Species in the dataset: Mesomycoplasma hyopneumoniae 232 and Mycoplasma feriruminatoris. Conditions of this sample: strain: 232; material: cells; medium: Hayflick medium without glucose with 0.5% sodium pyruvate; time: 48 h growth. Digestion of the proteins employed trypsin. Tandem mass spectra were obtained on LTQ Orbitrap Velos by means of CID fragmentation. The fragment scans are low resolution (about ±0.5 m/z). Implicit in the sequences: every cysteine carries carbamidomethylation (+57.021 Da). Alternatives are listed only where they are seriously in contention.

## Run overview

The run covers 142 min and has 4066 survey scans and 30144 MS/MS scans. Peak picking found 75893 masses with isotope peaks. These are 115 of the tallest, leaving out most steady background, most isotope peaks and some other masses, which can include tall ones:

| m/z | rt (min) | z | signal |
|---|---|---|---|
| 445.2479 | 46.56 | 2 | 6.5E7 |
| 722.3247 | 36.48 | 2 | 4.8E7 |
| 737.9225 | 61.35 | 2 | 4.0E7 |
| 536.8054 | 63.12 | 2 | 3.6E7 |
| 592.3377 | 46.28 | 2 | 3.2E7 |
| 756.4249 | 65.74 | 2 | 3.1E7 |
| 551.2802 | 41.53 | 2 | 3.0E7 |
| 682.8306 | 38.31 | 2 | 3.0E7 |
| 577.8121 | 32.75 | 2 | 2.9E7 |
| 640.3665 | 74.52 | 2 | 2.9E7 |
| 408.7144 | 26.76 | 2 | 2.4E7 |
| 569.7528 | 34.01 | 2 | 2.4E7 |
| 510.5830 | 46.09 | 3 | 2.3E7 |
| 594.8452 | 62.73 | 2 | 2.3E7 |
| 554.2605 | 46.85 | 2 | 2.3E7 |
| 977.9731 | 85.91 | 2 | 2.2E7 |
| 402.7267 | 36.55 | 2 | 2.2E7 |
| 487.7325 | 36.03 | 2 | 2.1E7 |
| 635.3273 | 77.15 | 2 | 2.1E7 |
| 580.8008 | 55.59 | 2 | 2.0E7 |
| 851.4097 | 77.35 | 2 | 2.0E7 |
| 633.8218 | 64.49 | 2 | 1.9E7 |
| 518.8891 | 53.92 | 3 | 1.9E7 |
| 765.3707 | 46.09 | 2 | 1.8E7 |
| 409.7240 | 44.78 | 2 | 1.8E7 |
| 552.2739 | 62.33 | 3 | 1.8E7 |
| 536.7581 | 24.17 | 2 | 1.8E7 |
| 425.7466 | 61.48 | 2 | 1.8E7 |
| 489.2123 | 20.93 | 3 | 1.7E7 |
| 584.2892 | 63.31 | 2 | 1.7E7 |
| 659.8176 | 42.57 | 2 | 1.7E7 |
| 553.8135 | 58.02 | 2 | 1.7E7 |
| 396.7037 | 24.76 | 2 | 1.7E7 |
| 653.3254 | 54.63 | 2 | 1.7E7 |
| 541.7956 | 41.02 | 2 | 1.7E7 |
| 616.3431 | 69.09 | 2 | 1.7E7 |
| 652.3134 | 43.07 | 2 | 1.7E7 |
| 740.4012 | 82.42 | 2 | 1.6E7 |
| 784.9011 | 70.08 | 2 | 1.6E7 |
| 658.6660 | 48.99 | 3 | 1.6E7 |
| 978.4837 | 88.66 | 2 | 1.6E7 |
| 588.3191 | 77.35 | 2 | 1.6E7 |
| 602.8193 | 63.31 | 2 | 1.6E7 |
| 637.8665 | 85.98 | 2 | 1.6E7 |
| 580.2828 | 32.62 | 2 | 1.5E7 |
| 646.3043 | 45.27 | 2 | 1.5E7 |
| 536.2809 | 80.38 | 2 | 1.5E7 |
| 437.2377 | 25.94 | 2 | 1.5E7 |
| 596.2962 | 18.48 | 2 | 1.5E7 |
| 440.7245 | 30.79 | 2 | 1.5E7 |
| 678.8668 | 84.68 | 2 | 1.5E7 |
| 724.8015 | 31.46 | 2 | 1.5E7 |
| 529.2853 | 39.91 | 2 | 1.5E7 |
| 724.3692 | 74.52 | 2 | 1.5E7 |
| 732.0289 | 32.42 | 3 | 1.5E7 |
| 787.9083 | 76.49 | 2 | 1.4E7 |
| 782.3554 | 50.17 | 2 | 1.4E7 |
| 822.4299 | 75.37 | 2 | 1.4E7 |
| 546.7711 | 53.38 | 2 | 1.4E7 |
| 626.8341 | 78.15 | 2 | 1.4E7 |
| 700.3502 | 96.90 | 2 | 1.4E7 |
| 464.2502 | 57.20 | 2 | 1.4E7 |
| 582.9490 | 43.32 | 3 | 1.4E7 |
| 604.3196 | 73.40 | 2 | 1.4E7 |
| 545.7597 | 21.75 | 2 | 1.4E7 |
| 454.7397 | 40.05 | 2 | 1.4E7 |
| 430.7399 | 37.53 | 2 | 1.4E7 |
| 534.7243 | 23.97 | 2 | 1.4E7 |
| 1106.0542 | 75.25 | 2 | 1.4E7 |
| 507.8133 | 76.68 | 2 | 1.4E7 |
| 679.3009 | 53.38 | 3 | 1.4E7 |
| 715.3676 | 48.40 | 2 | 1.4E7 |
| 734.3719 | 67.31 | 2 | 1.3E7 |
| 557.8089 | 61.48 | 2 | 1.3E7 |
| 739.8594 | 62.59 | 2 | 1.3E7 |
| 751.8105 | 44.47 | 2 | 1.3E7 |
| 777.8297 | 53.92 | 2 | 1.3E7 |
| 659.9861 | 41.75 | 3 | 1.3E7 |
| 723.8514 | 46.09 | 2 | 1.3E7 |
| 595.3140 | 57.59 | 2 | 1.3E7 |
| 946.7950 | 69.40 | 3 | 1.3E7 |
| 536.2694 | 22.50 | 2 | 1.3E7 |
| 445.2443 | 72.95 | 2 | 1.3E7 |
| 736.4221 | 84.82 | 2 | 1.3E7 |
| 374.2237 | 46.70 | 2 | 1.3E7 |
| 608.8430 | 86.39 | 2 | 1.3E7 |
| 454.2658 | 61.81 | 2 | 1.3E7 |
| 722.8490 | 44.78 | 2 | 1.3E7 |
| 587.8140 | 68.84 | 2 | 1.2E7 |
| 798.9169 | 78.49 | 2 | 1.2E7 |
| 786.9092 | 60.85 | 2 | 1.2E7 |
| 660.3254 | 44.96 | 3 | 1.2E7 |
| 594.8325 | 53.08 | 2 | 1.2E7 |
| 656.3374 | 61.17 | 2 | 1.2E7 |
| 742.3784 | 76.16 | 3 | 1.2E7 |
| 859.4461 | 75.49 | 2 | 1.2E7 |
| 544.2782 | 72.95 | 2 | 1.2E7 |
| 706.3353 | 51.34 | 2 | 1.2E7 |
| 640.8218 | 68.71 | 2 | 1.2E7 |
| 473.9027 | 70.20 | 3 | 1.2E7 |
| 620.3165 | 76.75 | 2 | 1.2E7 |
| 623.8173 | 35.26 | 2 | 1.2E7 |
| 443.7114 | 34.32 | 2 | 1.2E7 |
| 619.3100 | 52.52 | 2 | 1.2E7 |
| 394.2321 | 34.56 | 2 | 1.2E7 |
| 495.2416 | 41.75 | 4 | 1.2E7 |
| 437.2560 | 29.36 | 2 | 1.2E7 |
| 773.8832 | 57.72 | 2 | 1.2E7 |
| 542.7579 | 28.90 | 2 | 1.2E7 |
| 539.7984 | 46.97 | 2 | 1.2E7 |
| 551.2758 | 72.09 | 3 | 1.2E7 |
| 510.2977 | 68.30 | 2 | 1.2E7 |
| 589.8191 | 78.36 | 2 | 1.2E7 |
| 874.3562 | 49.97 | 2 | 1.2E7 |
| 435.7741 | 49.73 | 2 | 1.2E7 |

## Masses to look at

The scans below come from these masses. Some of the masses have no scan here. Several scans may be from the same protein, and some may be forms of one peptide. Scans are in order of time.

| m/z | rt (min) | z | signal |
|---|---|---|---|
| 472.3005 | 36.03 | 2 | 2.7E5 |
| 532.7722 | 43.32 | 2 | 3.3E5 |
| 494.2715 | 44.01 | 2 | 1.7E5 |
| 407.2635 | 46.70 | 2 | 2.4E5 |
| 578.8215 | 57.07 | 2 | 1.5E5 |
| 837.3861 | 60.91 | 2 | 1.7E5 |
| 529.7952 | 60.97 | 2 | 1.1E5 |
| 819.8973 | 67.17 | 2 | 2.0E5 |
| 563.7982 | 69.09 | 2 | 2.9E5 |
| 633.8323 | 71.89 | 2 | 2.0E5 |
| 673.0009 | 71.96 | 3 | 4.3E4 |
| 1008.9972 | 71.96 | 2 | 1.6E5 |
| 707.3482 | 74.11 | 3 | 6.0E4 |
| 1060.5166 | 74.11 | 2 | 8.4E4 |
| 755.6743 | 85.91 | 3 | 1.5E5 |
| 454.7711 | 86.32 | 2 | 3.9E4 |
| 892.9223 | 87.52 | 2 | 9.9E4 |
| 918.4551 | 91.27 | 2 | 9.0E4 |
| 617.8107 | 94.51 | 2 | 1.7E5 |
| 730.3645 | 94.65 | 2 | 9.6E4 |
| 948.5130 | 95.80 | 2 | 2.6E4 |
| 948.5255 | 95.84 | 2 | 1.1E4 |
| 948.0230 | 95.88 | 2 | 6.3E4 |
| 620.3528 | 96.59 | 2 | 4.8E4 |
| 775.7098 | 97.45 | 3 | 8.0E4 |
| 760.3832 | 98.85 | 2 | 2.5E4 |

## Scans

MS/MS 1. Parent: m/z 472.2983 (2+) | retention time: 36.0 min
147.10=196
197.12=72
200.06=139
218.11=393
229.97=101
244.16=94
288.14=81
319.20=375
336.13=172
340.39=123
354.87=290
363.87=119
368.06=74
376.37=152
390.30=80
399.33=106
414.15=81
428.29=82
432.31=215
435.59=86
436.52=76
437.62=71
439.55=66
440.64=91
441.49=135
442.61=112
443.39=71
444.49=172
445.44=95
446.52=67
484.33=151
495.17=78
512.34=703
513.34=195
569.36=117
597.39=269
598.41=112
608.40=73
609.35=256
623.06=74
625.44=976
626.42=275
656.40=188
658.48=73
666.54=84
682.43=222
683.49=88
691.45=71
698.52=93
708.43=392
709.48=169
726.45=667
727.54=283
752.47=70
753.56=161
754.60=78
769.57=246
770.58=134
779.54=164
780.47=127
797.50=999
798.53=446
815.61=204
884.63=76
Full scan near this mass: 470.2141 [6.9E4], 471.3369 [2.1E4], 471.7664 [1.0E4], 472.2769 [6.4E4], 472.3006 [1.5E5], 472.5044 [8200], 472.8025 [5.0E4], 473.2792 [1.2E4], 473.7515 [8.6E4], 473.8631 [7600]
Peaks accounted for: 797.50: b7; 625.44: b5; 512.34: b4; 726.45: b6; 798.53: b7 M+1; 218.11: y2; 708.43: b6-H2O; 319.20: y3; 727.54: b6 M+1; 626.42: b5 M+1; 597.39: a5; 432.31: y4; 147.10: y1; 513.34: b4 M+1; 779.54: b7-H2O; 484.33: a4; 399.33: b3; 495.17: b4-NH3; 608.40: b5-NH3; 658.48: y6
Peptide call: RELIITAK (99%)
Source protein: Uncharacterized protein (mhp108, Q601U3, Mesomycoplasma hyopneumoniae)

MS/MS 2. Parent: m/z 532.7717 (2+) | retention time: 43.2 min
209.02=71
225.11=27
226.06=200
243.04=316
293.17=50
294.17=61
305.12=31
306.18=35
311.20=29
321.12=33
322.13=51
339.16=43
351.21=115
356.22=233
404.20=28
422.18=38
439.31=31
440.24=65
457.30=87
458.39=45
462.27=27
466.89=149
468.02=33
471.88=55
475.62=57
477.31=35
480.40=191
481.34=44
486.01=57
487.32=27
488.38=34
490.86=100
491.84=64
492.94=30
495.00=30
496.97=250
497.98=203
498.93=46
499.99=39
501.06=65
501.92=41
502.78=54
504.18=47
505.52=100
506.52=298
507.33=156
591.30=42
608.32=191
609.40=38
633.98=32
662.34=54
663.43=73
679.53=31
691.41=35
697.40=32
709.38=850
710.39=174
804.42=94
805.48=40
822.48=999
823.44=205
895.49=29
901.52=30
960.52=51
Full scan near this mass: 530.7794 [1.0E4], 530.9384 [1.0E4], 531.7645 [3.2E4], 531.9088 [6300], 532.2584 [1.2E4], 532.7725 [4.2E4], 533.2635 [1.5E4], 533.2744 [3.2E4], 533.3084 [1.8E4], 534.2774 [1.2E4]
Peaks accounted for: 822.48: y7; 709.38: y6; 243.04: b2; 356.22: b3; 823.44: y7 M+1; 226.06: b2-NH3; 480.40: y4; 608.32: y5; 710.39: y6 M+1; 466.89: y8-H2O 2+; 351.21: y3; 804.42: y7-H2O; 457.30: b4; 440.24: b4-NH3; 294.17: y2; 481.34: y4 M+1; 339.16: b3-NH3; 591.30: y5-NH3; 609.40: y5 M+1; 691.41: y6-H2O; 697.40: b6-NH3; 439.31: b4-H2O; 901.52: b8-NH3; 225.11: b2-H2O; 462.27: y4-H2O
Peptide call: NQLTQEGFK (99%)
Source protein: Uncharacterized protein (mhp108, Q601U3, Mesomycoplasma hyopneumoniae)

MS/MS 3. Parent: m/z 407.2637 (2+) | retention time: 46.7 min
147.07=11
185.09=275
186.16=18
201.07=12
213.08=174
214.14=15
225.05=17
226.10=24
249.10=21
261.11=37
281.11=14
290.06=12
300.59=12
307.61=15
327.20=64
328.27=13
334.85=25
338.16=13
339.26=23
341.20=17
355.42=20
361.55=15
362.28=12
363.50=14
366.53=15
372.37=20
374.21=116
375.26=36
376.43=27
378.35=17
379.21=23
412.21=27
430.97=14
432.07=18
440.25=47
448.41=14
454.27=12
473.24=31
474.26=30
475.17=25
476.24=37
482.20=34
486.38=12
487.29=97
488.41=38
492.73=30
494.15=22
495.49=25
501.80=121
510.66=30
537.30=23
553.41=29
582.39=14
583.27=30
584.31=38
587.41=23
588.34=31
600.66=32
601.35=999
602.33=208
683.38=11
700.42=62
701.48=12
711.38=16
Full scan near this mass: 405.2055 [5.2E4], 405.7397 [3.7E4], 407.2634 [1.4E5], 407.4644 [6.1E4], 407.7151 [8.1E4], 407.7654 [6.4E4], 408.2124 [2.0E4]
Peaks accounted for: 601.35: y5; 185.09: a2; 602.33: y5 M+1; 213.08: b2; 374.21: y3; 487.29: y4; 327.20: b3; 700.42: y6; 440.25: b4; 488.41: y4 M+1; 584.31: y5-NH3; 261.11: y2; 375.26: y3 M+1; 553.41: b5; 701.48: y6 M+1
Peptide call: LVNIINK (99%)
Source protein: Uncharacterized protein (mhp108, Q601U3, Mesomycoplasma hyopneumoniae)

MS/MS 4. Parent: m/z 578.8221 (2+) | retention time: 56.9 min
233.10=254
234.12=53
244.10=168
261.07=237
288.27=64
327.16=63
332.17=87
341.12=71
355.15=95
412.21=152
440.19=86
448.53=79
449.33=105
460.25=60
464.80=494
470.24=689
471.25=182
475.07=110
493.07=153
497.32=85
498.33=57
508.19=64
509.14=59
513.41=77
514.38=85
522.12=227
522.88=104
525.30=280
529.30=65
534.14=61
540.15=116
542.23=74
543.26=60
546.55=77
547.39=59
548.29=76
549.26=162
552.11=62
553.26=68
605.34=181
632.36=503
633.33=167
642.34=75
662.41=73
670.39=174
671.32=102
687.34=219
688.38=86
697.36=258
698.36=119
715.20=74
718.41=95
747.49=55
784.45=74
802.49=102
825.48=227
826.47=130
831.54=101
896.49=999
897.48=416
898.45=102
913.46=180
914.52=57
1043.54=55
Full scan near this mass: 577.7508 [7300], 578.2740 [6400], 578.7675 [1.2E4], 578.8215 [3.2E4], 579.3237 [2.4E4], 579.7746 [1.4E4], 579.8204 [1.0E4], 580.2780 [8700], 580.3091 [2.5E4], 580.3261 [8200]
Peaks accounted for: 896.49: y8; 470.24: y4; 897.48: y8 M+1; 697.36: y6; 233.10: a2; 261.07: b2; 825.48: y7; 687.34: b6; 471.25: y4 M+1; 913.46: b8; 670.39: b6-NH3; 244.10: y2; 826.47: y7 M+1; 698.36: y6 M+1; 355.15: y3-H2O; 332.17: b3; 688.38: b6 M+1; 784.45: b7; 460.25: b4; 914.52: b8 M+1; 1043.54: y9
Peptide call: IFAQNLPEPK (99%)
Source protein: Uncharacterized protein (mhp108, Q601U3, Mesomycoplasma hyopneumoniae)

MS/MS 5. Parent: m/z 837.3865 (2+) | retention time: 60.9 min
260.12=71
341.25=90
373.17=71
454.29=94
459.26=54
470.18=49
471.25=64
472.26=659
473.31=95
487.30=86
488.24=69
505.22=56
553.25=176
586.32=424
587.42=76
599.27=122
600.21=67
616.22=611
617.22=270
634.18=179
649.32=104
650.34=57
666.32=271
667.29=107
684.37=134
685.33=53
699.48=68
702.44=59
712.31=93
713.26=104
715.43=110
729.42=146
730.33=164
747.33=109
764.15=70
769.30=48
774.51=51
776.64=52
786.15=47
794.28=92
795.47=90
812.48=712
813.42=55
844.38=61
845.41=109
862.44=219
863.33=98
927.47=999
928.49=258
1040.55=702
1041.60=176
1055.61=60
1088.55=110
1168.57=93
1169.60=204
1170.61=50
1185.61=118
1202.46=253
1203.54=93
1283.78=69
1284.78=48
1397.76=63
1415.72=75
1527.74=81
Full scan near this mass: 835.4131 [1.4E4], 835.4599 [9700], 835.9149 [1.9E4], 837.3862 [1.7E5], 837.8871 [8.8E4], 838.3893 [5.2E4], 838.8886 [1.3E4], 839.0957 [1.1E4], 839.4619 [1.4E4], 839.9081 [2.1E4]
Peaks accounted for: 927.47: y8; 812.48: y7; 1040.55: y9; 472.26: y4; 616.22: b5-H2O; 586.32: y5; 928.49: y8 M+1; 1202.46: b10; 862.44: b7; 1169.60: y10; 634.18: b5; 1041.60: y9 M+1; 730.33: b6-NH3; 729.42: b6-H2O; 715.43: y6; 1088.55: b9; 747.33: b6; 845.41: b7-NH3; 863.33: b7 M+1; 473.31: y4 M+1; 454.29: y4-H2O; 1203.54: b10 M+1; 487.30: b4-H2O; 1527.74: b13; 587.42: y5 M+1; 373.17: b3-H2O; 1283.78: y11; 699.48: y12 2+; 1397.76: y12; 844.38: b7-H2O; 505.22: b4; 813.42: y7 M+1; 1170.61: y10 M+1; 1284.78: y11 M+1
Peptide call: EFNNELDPENPDIK (99%)
Source protein: Uncharacterized protein (mhp108, Q601U3, Mesomycoplasma hyopneumoniae)

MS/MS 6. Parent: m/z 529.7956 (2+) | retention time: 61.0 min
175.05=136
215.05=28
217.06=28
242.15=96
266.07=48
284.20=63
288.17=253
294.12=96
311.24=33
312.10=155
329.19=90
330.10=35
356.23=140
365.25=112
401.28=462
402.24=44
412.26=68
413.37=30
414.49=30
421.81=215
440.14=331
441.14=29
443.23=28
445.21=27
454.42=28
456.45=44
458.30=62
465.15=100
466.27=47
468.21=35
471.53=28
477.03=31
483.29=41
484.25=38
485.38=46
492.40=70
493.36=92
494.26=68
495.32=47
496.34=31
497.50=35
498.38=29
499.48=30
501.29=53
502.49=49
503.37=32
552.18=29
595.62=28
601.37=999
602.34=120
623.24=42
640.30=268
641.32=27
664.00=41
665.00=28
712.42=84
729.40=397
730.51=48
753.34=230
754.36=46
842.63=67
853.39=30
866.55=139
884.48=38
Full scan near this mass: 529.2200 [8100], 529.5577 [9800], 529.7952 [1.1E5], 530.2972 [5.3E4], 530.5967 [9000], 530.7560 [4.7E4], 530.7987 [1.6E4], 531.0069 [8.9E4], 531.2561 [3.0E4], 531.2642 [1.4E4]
Peaks accounted for: 601.37: y5; 401.28: y3; 729.40: y6; 440.14: b4-H2O; 640.30: b6-H2O; 288.17: y2; 753.34: b7-H2O; 421.81: y7 2+; 312.10: b3-H2O; 356.23: y6-H2O 2+; 866.55: b8-H2O; 175.05: y1; 602.34: y5 M+1; 365.25: y6 2+; 465.15: y8 2+; 712.42: y6-NH3; 458.30: b4; 501.29: a5; 730.51: y6 M+1; 402.24: y3 M+1; 884.48: b8; 217.06: b2
Peptide call: ESIQAELIR (99%)
Source protein: Uncharacterized protein (mhp108, Q601U3, Mesomycoplasma hyopneumoniae)

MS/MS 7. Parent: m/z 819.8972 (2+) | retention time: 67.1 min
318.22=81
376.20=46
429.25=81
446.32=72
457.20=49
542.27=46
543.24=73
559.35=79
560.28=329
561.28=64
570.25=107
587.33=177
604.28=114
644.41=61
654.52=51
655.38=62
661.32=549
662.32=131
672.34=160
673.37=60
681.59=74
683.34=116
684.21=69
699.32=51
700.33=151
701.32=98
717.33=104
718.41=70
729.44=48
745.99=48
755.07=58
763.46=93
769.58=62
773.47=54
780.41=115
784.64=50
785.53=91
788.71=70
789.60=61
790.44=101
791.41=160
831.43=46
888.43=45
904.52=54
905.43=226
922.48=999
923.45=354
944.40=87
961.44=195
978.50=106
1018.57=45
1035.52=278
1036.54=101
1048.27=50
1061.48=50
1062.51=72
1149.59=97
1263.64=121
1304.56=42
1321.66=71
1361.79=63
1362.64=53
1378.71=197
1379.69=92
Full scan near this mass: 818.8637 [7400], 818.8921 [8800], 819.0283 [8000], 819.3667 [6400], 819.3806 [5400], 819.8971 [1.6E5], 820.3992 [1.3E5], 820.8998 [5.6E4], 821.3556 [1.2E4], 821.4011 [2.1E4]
Peaks accounted for: 922.48: y8; 661.32: y6; 923.45: y8 M+1; 560.28: y5; 1035.52: y9; 905.43: y8-NH3; 1378.71: y12 or b12; 961.44: b8-NH3; 587.33: b5-NH3; 791.41: y7-NH3; 700.33: b6-NH3; 662.32: y6 M+1; 1263.64: y11; 604.28: b5; 978.50: b8; 717.33: b6; 1036.54: y9 M+1; 790.44: y7-H2O; 1149.59: y10; 763.46: y13 2+; 318.22: y3; 429.25: y4-NH3; 543.24: y5-NH3; 446.32: y4; 1062.51: b9-NH3; 1321.66: b11; 561.28: y5 M+1; 644.41: y6-NH3; 904.52: y8-H2O; 699.32: b6-H2O; 1061.48: b9-H2O; 831.43: b7; 542.27: y5-H2O; 376.20: b3; 1018.57: y9-NH3; 1304.56: b11-NH3
Peptide call: IFDNNLNFTNQGNK (99%)
Source protein: Uncharacterized protein (mhp108, Q601U3, Mesomycoplasma hyopneumoniae)

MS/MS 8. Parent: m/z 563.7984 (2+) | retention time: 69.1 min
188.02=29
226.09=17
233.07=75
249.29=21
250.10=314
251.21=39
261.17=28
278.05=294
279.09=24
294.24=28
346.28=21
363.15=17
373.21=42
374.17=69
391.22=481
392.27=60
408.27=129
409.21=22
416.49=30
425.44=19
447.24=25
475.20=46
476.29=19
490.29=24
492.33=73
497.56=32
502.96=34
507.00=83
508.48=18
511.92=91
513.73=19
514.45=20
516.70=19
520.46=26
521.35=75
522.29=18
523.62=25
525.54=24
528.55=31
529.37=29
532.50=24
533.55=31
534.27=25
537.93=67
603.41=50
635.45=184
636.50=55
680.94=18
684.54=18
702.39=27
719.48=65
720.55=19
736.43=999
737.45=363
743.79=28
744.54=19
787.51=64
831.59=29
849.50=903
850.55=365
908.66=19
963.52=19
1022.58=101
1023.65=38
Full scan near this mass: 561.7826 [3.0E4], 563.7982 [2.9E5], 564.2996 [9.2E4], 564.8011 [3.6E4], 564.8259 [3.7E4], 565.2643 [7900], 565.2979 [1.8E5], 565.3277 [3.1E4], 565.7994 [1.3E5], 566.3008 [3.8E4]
Peaks accounted for: 736.43: y6; 849.50: y7; 391.22: b3; 850.55: y7 M+1; 737.45: y6 M+1; 250.10: a2; 278.05: b2; 635.45: y5; 408.27: y3; 507.00: y8 2+; 521.35: y4; 492.33: b4; 374.17: b3-NH3; 392.27: b3 M+1; 636.50: y5 M+1; 475.20: b4-NH3; 373.21: b3-H2O; 831.59: y7-H2O; 294.24: y2; 261.17: b2-NH3; 702.39: b6-NH3; 409.21: y3 M+1; 476.29: b4-NH3 M+1; 963.52: b8-NH3; 522.29: y4 M+1
Peptide call: NYITNINFK (99%)
Source protein: Uncharacterized protein (mhp108, Q601U3, Mesomycoplasma hyopneumoniae)

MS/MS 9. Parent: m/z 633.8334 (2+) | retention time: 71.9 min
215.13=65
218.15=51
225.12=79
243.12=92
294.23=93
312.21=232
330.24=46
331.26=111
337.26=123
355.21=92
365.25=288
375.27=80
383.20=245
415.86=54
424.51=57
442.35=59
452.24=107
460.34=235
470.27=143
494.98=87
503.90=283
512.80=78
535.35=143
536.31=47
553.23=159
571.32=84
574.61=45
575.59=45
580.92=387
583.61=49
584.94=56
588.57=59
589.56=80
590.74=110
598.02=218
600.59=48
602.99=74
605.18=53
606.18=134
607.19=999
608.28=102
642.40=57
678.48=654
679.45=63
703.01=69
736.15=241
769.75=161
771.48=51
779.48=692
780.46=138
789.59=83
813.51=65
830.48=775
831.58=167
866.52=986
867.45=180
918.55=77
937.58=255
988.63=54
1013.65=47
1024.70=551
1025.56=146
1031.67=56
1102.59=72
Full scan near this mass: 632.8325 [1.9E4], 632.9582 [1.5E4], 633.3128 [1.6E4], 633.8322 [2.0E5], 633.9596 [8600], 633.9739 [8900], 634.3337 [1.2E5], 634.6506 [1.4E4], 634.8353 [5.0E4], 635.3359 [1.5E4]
Peaks accounted for: 866.52: y8; 779.48: y7; 678.48: y6; 1024.70: y10; 937.58: y9; 383.20: b4-H2O; 460.34: y4; 312.21: b3-H2O; 867.45: y8 M+1; 1025.56: y10 M+1; 470.27: b5-H2O; 780.46: y7 M+1; 331.26: y3; 243.12: b2; 571.32: b6-H2O; 225.12: b2-H2O; 512.80: y10 2+; 918.55: b9-H2O; 1102.59: b11-H2O; 215.13: a2; 679.45: y6 M+1; 442.35: y4-H2O; 642.40: b7-H2O; 1031.67: b10-H2O; 218.15: y2; 330.24: b3
Peptide call: ELSASTAFELAK (99%)
Source protein: Uncharacterized protein (mhp108, Q601U3, Mesomycoplasma hyopneumoniae)

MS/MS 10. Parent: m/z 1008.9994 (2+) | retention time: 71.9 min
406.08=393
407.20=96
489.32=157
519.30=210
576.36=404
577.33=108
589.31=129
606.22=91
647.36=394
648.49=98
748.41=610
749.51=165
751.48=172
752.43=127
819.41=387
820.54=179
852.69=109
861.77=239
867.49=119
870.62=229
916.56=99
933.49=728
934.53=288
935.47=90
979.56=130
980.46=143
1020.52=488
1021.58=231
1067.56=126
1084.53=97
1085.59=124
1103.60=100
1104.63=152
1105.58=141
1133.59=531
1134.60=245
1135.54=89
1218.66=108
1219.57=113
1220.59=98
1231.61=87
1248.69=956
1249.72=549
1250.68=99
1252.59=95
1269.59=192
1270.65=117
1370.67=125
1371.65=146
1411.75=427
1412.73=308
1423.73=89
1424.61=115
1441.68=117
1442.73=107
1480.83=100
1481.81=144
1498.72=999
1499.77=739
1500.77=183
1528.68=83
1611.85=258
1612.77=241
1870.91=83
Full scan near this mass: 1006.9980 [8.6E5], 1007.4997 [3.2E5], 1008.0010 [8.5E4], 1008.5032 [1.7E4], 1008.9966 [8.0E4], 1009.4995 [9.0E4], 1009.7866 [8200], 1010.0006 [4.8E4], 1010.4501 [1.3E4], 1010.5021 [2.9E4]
Peaks accounted for: 1498.72: y15; 1248.69: y13; 1499.77: y15 M+1; 933.49: y10; 748.41: y8; 1249.72: y13 M+1; 1133.59: y12; 1020.52: y11; 1411.75: y14; 576.36: y6; 647.36: y7; 406.08: b3; 819.41: y9; 1412.73: y14 M+1; 934.53: y10 M+1; 1611.85: y16; 1134.60: y12 M+1; 1612.77: y16 M+1; 1021.58: y11 M+1; 870.62: y17 2+; 519.30: b4; 1269.59: b11; 820.54: y9 M+1; 751.48: b6-H2O; 749.51: y8 M+1; 489.32: y5; 980.46: b8-NH3; 979.56: b8-H2O; 589.31: b5-NH3; 1370.67: b12; 867.49: b7-NH3; 1270.65: b11 M+1; 1441.68: b13; 1424.61: b13-NH3; 577.33: y6 M+1; 1442.73: b13 M+1; 916.56: y10-NH3; 648.49: y7 M+1; 1084.53: b9; 407.20: b3 M+1; 1252.59: b11-NH3; 606.22: b5; 1423.73: b13-H2O; 1231.61: y13-NH3; 1870.91: b18; 1528.68: b14
Peptide call: NYQISYDLSNATASGTAIK (99%)
Source protein: Uncharacterized protein (mhp108, Q601U3, Mesomycoplasma hyopneumoniae)

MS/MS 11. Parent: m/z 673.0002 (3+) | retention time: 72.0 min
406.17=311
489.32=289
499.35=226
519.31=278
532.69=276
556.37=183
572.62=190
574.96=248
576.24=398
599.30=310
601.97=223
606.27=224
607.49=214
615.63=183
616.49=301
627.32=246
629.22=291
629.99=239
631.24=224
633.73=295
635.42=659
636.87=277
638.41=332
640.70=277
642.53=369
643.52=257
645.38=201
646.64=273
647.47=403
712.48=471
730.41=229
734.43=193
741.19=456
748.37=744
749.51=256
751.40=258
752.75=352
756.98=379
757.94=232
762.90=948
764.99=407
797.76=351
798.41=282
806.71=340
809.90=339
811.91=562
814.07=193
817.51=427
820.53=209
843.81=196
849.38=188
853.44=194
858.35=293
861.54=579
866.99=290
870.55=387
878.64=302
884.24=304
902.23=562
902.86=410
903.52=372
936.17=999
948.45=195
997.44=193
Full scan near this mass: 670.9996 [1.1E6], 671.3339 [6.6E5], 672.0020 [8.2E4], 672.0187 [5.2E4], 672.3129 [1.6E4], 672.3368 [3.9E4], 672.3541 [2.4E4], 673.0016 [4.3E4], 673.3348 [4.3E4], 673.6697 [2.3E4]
Same neutral mass as scan 10, at another charge and at about the same time. Shared peaks include that scan's b3, b4, b5, y5, y6, y7, y8 and y17 2+.
Peaks accounted for: 936.17: b18 2+; 748.37: y8; 635.42: b11 2+; 764.99: b14 2+; 647.47: y7; 576.24: y6; 870.55: y17 2+; 806.71: y16 2+; 406.17: b3; 884.24: b7; 489.32: y5; 519.31: b4; 751.40: b6-H2O; 749.51: y8 M+1; 730.41: y8-H2O; 606.27: b5; 843.81: b16 2+; 997.44: b8
Peptide call: NYQISYDLSNATASGTAIK (99%)
Source protein: Uncharacterized protein (mhp108, Q601U3, Mesomycoplasma hyopneumoniae)

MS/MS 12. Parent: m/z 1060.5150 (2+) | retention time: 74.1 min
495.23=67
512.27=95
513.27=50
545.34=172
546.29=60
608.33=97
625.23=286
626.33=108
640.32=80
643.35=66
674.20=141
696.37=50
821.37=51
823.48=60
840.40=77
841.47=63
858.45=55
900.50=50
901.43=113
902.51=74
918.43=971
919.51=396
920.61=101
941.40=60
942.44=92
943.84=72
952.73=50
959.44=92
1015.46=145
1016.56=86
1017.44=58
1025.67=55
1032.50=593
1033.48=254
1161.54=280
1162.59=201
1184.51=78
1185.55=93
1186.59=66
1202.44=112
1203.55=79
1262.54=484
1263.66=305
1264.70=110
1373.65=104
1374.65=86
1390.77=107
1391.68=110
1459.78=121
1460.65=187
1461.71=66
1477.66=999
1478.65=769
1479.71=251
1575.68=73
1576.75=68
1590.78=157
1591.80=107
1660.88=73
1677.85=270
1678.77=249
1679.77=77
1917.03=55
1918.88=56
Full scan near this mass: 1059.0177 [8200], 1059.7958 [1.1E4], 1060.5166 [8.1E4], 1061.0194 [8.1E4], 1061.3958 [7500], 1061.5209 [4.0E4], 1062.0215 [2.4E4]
Peaks accounted for: 1477.66: y13; 918.43: y8; 1478.65: y13 M+1; 1032.50: y9; 1262.54: y11; 919.51: y8 M+1; 1263.66: y11 M+1; 625.23: b6-H2O; 1161.54: y10; 1677.85: y15; 1033.48: y9 M+1; 1678.77: y15 M+1; 1162.59: y10 M+1; 1460.65: y13-NH3; 545.34: y5; 1590.78: y14; 1015.46: y9-NH3; 674.20: y6; 901.43: y8-NH3; 1202.44: b11; 1391.68: y12 M+1; 1390.77: y12; 1591.80: y14 M+1; 1373.65: y12-NH3; 512.27: b5-H2O; 1185.55: b11-NH3; 942.44: b9-NH3; 959.44: b9; 1374.65: y12-NH3 M+1; 1016.56: y9-NH3 M+1; 1203.55: b11 M+1; 1184.51: b11-H2O; 840.40: b8-H2O; 902.51: y8-NH3 M+1; 1575.68: b14; 1660.88: y15-NH3; 1576.75: b14 M+1; 1461.71: y13-NH3 M+1; 1186.59: b11-NH3 M+1; 643.35: b6; 546.29: y5 M+1; 941.40: b9-H2O; 858.45: b8; 1917.03: b17; 821.37: y7; 900.50: y8-H2O
Peptide call: SQNLSISQTENPFENNLGK (99%)
Source protein: Uncharacterized protein (mhp108, Q601U3, Mesomycoplasma hyopneumoniae)

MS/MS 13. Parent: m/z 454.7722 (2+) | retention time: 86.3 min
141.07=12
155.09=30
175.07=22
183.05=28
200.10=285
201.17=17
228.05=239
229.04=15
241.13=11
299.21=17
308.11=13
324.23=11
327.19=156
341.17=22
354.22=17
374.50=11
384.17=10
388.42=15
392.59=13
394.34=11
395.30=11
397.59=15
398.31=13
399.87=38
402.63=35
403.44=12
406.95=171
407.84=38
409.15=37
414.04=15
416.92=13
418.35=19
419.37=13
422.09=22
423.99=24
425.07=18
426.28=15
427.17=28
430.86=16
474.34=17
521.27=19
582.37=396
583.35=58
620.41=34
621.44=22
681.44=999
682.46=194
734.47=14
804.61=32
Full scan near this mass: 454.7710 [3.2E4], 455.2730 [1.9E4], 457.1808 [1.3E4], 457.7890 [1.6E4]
Peaks accounted for: 681.44: y5; 582.37: y4; 200.10: a2; 228.05: b2; 682.46: y5 M+1; 327.19: b3; 583.35: y4 M+1; 175.07: y1; 341.17: y5 2+
Peptide call: NIVFFIR (99%)
Source protein: Uncharacterized protein (mhp108, Q601U3, Mesomycoplasma hyopneumoniae)

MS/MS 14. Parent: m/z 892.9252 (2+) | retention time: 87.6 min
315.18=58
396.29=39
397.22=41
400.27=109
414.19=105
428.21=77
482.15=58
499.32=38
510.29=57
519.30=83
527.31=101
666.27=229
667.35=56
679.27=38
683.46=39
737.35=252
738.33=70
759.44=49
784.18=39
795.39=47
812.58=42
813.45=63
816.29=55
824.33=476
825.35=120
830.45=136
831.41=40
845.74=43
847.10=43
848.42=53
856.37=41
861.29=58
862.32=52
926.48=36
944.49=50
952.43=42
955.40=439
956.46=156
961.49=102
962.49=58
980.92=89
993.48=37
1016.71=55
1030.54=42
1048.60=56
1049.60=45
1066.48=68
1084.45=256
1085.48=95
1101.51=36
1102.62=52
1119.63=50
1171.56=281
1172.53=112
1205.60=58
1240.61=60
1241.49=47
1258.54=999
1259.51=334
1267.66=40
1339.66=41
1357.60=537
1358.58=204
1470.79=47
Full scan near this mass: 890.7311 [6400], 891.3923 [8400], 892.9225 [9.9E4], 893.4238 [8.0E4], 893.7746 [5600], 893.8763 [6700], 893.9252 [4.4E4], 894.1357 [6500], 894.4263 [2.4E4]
Peaks accounted for: 1258.54: y12; 1357.60: y13; 824.33: y8; 955.40: y9; 1259.51: y12 M+1; 1171.56: y11; 1084.45: y10; 737.35: y7; 666.27: y6; 1358.58: y13 M+1; 956.46: y9 M+1; 830.45: b8; 825.35: y8 M+1; 1172.53: y11 M+1; 400.27: a4; 961.49: b9; 527.31: b5; 1085.48: y10 M+1; 519.30: y5; 428.21: b4; 738.33: y7 M+1; 1066.48: y10-H2O; 813.45: b8-NH3; 1240.61: y12-H2O; 315.18: b3; 962.49: b9 M+1; 510.29: b5-NH3; 667.35: y6 M+1; 1048.60: b10; 1102.62: b11-NH3; 944.49: b9-NH3; 1119.63: b11; 1470.79: y14; 1049.60: b10 M+1; 1030.54: b10-H2O; 1339.66: y13-H2O; 831.41: b8 M+1; 683.46: b7-H2O; 499.32: a5; 679.27: y13 2+; 1101.51: b11-H2O
Peptide call: ISNIVSSEMSAFDDAAK (99%)
Source protein: Uncharacterized protein (mhp108, Q601U3, Mesomycoplasma hyopneumoniae)

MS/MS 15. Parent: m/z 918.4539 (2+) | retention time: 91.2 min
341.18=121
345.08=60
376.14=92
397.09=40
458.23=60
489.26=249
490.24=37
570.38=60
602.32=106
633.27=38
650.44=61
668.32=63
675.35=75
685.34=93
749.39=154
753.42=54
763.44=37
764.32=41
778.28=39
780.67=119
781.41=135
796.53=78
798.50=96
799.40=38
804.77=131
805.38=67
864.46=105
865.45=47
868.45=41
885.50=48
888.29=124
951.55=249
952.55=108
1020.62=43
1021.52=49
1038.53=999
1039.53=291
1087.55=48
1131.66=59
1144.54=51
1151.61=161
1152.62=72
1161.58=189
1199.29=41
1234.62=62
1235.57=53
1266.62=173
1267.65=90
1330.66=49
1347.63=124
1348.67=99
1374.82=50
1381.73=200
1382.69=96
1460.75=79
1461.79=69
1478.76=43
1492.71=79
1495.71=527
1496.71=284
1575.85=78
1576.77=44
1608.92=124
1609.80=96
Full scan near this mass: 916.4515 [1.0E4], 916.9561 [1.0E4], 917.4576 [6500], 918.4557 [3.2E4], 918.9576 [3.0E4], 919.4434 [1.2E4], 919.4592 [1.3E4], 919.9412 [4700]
Peaks accounted for: 1038.53: y9; 1495.71: y13; 1039.53: y9 M+1; 1496.71: y13 M+1; 489.26: y4; 951.55: y8; 1381.73: y12; 1266.62: y11; 1151.61: y10; 749.39: y6; 781.41: b7-NH3; 804.77: y14 2+; 1608.92: y14; 1347.63: b12; 341.18: b3; 952.55: y8 M+1; 602.32: y5; 864.46: y7; 1348.67: b12 M+1; 1609.80: y14 M+1; 1382.69: y12 M+1; 798.50: b7; 685.34: b6; 376.14: y3; 1267.65: y11 M+1; 1460.75: b13; 1575.85: b14; 1152.62: y10 M+1; 1461.79: b13 M+1; 668.32: b6-NH3; 1234.62: b11; 570.38: b5; 1235.57: b11 M+1; 1330.66: b12-NH3; 1021.52: y9-NH3; 885.50: b8; 1087.55: b10; 865.45: y7 M+1; 1576.77: b14 M+1; 1478.76: y13-NH3; 1020.62: y9-H2O; 868.45: b8-NH3; 799.40: b7 M+1; 490.24: y4 M+1
Peptide call: NLINDDISSDFILDNK (99%)
Source protein: Uncharacterized protein (mhp108, Q601U3, Mesomycoplasma hyopneumoniae)

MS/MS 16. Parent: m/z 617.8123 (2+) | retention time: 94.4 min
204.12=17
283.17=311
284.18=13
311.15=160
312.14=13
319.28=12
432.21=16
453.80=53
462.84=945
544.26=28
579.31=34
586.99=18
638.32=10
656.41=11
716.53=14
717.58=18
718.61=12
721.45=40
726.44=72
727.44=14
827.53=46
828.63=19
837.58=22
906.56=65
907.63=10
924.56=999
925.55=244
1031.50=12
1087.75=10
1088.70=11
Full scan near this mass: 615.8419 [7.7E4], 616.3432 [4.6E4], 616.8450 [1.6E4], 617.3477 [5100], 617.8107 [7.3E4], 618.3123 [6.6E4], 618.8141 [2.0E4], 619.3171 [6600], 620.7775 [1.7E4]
Peaks accounted for: 924.56: y8; 462.84: y8 2+; 283.17: a2; 925.55: y8 M+1; 311.15: b2; 726.44: y6; 906.56: y8-H2O; 453.80: y8-H2O 2+; 827.53: y7; 579.31: y5; 544.26: y9 2+; 828.63: y7 M+1; 204.12: y2; 432.21: y4; 727.44: y6 M+1; 1031.50: b8; 638.32: b5-H2O; 907.63: y8-H2O M+1
Peptide call: FYPTFFLDGK (99%)
Source protein: Uncharacterized protein (mhp108, Q601U3, Mesomycoplasma hyopneumoniae)

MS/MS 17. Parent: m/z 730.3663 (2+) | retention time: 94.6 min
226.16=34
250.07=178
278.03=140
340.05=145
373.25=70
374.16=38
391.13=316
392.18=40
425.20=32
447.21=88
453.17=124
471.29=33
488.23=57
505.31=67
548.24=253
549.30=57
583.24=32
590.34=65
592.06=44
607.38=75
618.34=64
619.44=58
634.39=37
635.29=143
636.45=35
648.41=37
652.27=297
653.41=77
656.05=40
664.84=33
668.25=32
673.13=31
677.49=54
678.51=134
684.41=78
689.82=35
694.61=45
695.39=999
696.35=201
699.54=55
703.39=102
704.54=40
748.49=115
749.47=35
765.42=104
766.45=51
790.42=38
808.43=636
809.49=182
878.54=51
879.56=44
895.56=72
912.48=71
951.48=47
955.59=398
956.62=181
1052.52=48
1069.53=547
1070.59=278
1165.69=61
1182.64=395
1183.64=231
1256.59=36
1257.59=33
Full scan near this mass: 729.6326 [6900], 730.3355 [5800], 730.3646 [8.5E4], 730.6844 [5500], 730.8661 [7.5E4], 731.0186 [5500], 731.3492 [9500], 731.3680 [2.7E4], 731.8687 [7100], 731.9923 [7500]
Peaks accounted for: 695.39: y6; 808.43: y7; 1069.53: y9; 955.59: y8; 1182.64: y10; 391.13: b3; 652.27: b5; 1070.59: y9 M+1; 548.24: y5; 1183.64: y10 M+1; 696.35: y6 M+1; 809.49: y7 M+1; 956.62: y8 M+1; 250.07: a2; 635.29: b5-NH3; 278.03: b2; 748.49: b6-NH3; 765.42: b6; 447.21: y4; 653.41: b5 M+1; 895.56: b7-NH3; 912.48: b7; 373.25: b3-H2O; 505.31: b4; 549.30: y5 M+1; 488.23: b4-NH3; 766.45: b6 M+1; 1052.52: y9-NH3; 392.18: b3 M+1; 790.42: y7-H2O; 634.39: b5-H2O; 1256.59: b10; 749.47: b6-NH3 M+1; 636.45: b5-NH3 M+1; 1257.59: b10 M+1
Peptide call: NYLNFIFTNEGK (99%)
Source protein: Uncharacterized protein (mhp108, Q601U3, Mesomycoplasma hyopneumoniae)

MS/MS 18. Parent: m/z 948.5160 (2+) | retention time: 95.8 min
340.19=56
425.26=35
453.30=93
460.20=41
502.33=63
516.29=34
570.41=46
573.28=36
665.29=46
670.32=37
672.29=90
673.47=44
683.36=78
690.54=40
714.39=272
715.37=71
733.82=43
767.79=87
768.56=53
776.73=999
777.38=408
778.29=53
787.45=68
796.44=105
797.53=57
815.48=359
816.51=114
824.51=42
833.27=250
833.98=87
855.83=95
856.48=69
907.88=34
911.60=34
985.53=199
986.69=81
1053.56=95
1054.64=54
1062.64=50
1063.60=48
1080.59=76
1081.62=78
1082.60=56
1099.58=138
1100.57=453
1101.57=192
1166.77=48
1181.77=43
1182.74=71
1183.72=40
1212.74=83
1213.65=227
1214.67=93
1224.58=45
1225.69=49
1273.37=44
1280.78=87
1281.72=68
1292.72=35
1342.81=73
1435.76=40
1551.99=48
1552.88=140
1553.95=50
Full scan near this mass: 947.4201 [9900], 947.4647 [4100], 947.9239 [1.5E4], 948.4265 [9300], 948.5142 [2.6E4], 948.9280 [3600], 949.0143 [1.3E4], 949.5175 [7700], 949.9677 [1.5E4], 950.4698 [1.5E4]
Peaks accounted for: 776.73: y14 2+; 1100.57: y10; 815.48: y7; 714.39: y6; 833.27: y15 2+; 1213.65: y11; 985.53: y9; 1101.57: y10 M+1; 1552.88: y14; 816.51: y7 M+1; 796.44: b7; 1053.56: a10; 1214.67: y11 M+1; 672.29: y12 2+; 986.69: y9 M+1; 1081.62: b10; 683.36: b6; 1342.81: y12; 715.37: y6 M+1; 1182.74: b11; 502.33: y4; 1553.95: y14 M+1; 665.29: b6-H2O; 1183.72: b11 M+1
Peptide call: TEIPLEIN[Deamidated]GITPDLEIK (99%)
Source protein: Uncharacterized protein (mhp108, Q601U3, Mesomycoplasma hyopneumoniae)

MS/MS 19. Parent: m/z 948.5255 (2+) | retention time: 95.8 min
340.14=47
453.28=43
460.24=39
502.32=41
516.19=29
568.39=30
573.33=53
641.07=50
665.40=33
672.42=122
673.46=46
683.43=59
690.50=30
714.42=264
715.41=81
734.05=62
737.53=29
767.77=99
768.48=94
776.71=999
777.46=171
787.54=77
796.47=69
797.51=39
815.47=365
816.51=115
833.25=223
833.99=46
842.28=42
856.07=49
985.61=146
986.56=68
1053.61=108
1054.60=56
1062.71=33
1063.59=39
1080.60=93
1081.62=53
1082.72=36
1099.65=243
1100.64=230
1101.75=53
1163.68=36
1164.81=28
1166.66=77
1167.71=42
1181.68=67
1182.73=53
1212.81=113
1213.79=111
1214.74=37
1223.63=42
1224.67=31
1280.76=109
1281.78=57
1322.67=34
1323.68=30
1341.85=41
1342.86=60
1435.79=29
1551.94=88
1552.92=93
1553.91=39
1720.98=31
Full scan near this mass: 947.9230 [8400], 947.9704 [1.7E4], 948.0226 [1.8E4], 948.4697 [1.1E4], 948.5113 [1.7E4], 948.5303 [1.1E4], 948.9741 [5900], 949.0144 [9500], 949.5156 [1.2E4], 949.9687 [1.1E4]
Peaks accounted for: 776.71: y14 2+; 815.47: y7; 714.42: y6; 1099.65: y10; 833.25: y15 2+; 985.61: y9; 816.51: y7 M+1; 1212.81: y11; 768.48: a7; 1552.92: y14 M+1; 1080.60: b10; 1551.94: y14; 715.41: y6 M+1; 796.47: b7; 986.56: y9 M+1; 1181.68: b11; 683.43: b6; 1182.73: b11 M+1; 502.32: y4; 1341.85: y12; 1063.59: b10-NH3; 1163.68: b11-H2O; 665.40: b6-H2O; 1062.71: b10-H2O; 1720.98: a16; 1164.81: b11-H2O M+1
Peptide call: TEIPLEINGITPDLEIK with an M+1 precursor (99%)
Source protein: Uncharacterized protein (mhp108, Q601U3, Mesomycoplasma hyopneumoniae)

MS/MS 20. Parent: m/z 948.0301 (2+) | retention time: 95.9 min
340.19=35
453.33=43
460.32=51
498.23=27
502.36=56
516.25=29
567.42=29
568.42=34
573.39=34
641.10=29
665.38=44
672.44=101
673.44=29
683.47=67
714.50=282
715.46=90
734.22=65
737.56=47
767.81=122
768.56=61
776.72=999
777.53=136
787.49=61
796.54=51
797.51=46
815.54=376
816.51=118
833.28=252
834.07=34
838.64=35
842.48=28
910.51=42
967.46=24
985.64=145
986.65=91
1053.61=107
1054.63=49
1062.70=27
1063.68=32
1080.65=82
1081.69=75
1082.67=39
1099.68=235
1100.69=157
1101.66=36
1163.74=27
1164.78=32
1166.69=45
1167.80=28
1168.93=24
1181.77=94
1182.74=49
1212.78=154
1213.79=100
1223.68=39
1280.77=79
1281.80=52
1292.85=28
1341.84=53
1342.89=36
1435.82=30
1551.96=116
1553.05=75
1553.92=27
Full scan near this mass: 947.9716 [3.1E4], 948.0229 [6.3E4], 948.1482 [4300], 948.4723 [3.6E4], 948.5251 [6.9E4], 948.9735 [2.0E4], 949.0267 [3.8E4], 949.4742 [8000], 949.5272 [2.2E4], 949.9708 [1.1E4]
Against scan 18, the neutral mass is about 0.97 Da lighter. Recurring here: that scan's b6, b7, y4, y6, y7, y9, y14 2+ and y15 2+.
Peaks accounted for: 776.72: y14 2+; 815.54: y7; 714.50: y6; 833.28: y15 2+; 1099.68: y10; 1100.69: y10 M+1; 1212.78: y11; 985.64: y9; 767.81: y14-H2O 2+; 816.51: y7 M+1; 1551.96: y14; 1213.79: y11 M+1; 1181.77: b11; 986.65: y9 M+1; 715.46: y6 M+1; 1080.65: b10; 1553.05: y14 M+1; 683.47: b6; 768.56: a7; 502.36: y4; 1341.84: y12; 796.54: b7; 1182.74: b11 M+1; 665.38: b6-H2O; 910.51: b8; 1342.89: y12 M+1; 1164.78: b11-NH3; 1063.68: b10-NH3; 1062.70: b10-H2O; 1163.74: b11-H2O
Peptide call: TEIPLEINGITPDLEIK (90%)
Source protein: Uncharacterized protein (mhp108, Q601U3, Mesomycoplasma hyopneumoniae)

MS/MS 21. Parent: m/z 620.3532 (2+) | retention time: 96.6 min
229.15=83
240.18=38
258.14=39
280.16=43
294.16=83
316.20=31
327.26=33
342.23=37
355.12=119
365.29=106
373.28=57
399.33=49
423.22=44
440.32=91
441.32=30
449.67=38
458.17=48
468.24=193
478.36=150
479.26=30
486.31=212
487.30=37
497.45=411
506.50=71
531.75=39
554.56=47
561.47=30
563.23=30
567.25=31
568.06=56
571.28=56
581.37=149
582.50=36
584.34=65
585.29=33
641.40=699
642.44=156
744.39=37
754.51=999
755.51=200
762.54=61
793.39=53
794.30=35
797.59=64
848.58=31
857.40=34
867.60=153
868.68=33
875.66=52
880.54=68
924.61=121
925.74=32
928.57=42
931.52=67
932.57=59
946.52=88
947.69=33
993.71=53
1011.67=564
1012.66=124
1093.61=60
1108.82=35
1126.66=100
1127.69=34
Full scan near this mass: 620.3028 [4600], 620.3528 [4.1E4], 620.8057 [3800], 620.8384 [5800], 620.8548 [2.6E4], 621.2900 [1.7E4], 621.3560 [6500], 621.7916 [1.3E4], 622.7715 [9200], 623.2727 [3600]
Peaks accounted for: 754.51: y6; 641.40: y5; 1011.67: y9; 497.45: y9-H2O 2+; 486.31: b5; 755.51: y6 M+1; 468.24: b5-H2O; 642.44: y5 M+1; 867.60: y7; 478.36: y4; 581.37: b6-H2O; 1012.66: y9 M+1; 924.61: y8; 355.12: b4-H2O; 365.29: y3; 1126.66: y10; 946.52: b9; 294.16: y2; 229.15: b2; 762.54: b7; 1093.61: b10; 373.28: b4; 993.71: y9-H2O; 875.66: b8; 928.57: b9-H2O; 487.30: b5 M+1; 744.39: b7-H2O; 582.50: b6-H2O M+1; 1127.69: y10 M+1; 868.68: y7 M+1; 947.69: b9 M+1; 925.74: y8 M+1; 316.20: b3; 479.26: y4 M+1
Peptide call: LDSGLIYLAFK (99%)
Source protein: Uncharacterized protein (mhp108, Q601U3, Mesomycoplasma hyopneumoniae)

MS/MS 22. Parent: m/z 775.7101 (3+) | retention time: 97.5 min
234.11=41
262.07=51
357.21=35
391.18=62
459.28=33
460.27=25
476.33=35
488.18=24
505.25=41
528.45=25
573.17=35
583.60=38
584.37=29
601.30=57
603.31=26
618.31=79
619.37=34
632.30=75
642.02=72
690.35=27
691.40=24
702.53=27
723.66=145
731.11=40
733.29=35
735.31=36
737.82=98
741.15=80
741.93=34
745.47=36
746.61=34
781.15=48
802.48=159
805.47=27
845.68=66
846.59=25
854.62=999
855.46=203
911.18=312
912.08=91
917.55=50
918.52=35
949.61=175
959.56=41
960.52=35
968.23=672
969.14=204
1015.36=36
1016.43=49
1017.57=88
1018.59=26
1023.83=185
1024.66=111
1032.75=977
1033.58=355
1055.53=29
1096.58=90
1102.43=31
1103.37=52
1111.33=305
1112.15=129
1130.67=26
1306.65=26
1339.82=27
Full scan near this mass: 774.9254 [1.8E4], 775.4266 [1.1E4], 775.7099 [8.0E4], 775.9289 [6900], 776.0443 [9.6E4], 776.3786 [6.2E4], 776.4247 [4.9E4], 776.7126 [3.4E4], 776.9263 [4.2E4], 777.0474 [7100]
Peaks accounted for: 854.62: y14 2+; 1032.75: y17 2+; 968.23: y16 2+; 911.18: y15 2+; 723.66: y12 2+; 737.82: y18 3+; 618.31: b5; 642.02: y11 2+; 391.18: b3; 601.30: b5-NH3; 262.07: b2; 781.15: y13 2+; 505.25: b4; 234.11: a2; 476.33: y4; 619.37: b5 M+1; 459.28: y4-NH3; 1055.53: y9; 702.53: y6; 528.45: y9 2+; 488.18: b4-NH3
Peptide call: NFENLFDYVQSEHLINTNK (99%)
Source protein: Uncharacterized protein (mhp108, Q601U3, Mesomycoplasma hyopneumoniae)

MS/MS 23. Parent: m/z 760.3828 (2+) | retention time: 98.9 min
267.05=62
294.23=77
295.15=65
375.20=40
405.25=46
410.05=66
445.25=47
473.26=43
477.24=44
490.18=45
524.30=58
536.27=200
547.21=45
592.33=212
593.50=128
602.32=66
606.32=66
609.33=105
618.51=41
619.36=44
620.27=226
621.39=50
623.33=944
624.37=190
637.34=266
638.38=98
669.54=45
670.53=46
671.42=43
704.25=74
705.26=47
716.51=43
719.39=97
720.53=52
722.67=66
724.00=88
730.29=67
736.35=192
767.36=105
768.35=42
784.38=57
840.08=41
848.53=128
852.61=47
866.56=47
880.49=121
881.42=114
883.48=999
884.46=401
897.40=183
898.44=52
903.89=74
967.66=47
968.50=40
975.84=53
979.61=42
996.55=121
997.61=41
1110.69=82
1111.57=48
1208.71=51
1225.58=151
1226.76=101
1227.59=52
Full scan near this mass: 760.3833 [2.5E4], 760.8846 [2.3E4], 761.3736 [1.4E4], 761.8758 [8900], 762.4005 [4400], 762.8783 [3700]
Peaks accounted for: 883.48: y7; 623.33: y5; 884.46: y7 M+1; 637.34: b5; 620.27: b5-NH3; 536.27: y4; 736.35: y6; 624.37: y5 M+1; 897.40: b7; 1225.58: y10; 996.55: y8; 880.49: b7-NH3; 767.36: b6-NH3; 609.33: a5; 1226.76: y10 M+1; 638.38: b5 M+1; 719.39: y6-NH3; 1110.69: y9; 294.23: y2; 606.32: y5-NH3; 410.05: b3; 295.15: b2; 524.30: b4; 784.38: b6; 720.53: y6-NH3 M+1; 898.44: b7 M+1; 621.39: b5-NH3 M+1; 1111.57: y9 M+1; 405.25: y3-NH3; 619.36: b5-H2O; 979.61: y8-NH3; 768.35: b6-NH3 M+1; 997.61: y8 M+1
Peptide call: FFDNLFISNQFK (99%)
Source protein: Uncharacterized protein (mhp108, Q601U3, Mesomycoplasma hyopneumoniae)

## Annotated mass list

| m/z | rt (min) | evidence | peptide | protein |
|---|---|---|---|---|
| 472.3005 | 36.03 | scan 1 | RELIITAK | mhp108 |
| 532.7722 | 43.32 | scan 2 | NQLTQEGFK | mhp108 |
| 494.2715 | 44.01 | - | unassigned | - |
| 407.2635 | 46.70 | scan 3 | LVNIINK | mhp108 |
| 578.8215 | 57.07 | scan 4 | IFAQNLPEPK | mhp108 |
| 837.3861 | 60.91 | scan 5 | EFNNELDPENPDIK | mhp108 |
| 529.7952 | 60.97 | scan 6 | ESIQAELIR | mhp108 |
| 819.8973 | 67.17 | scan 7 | IFDNNLNFTNQGNK | mhp108 |
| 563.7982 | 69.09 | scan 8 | NYITNINFK | mhp108 |
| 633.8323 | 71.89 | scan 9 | ELSASTAFELAK | mhp108 |
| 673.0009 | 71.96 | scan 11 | NYQISYDLSNATASGTAIK | mhp108 |
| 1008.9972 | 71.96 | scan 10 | NYQISYDLSNATASGTAIK | mhp108 |
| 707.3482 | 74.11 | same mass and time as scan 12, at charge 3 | SQNLSISQTENPFENNLGK | mhp108 |
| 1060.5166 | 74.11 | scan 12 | SQNLSISQTENPFENNLGK | mhp108 |
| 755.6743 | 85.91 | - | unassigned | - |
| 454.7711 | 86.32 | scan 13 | NIVFFIR | mhp108 |
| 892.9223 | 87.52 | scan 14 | ISNIVSSEMSAFDDAAK | mhp108 |
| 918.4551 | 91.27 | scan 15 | NLINDDISSDFILDNK | mhp108 |
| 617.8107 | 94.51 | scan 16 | FYPTFFLDGK | mhp108 |
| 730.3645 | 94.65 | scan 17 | NYLNFIFTNEGK | mhp108 |
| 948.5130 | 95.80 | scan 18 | TEIPLEIN[Deamidated]GITPDLEIK | mhp108 |
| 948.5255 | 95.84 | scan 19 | TEIPLEINGITPDLEIK with an M+1 precursor | mhp108 |
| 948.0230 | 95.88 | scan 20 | TEIPLEINGITPDLEIK | mhp108 |
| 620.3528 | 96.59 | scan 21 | LDSGLIYLAFK | mhp108 |
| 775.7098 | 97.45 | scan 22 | NFENLFDYVQSEHLINTNK | mhp108 |
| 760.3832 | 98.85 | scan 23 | FFDNLFISNQFK | mhp108 |

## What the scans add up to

- Scans 1, 2, 3, 4, 5, 6, 7, 8, 9, 10, 11, 12, 13, 14, 15, 16, 17, 18, 19, 20, 21, 22 and 23: 20 peptides of Uncharacterized protein (mhp108, Q601U3, Mesomycoplasma hyopneumoniae). These scans cover residues 53-95, 116-141, 247-272, 274-290, 309-317, 341-359, 362-370, 429-438, 458-464, 467-480, 504-511, 551-566, 592-618, 650-658 and 695-705 of its 1010 residues.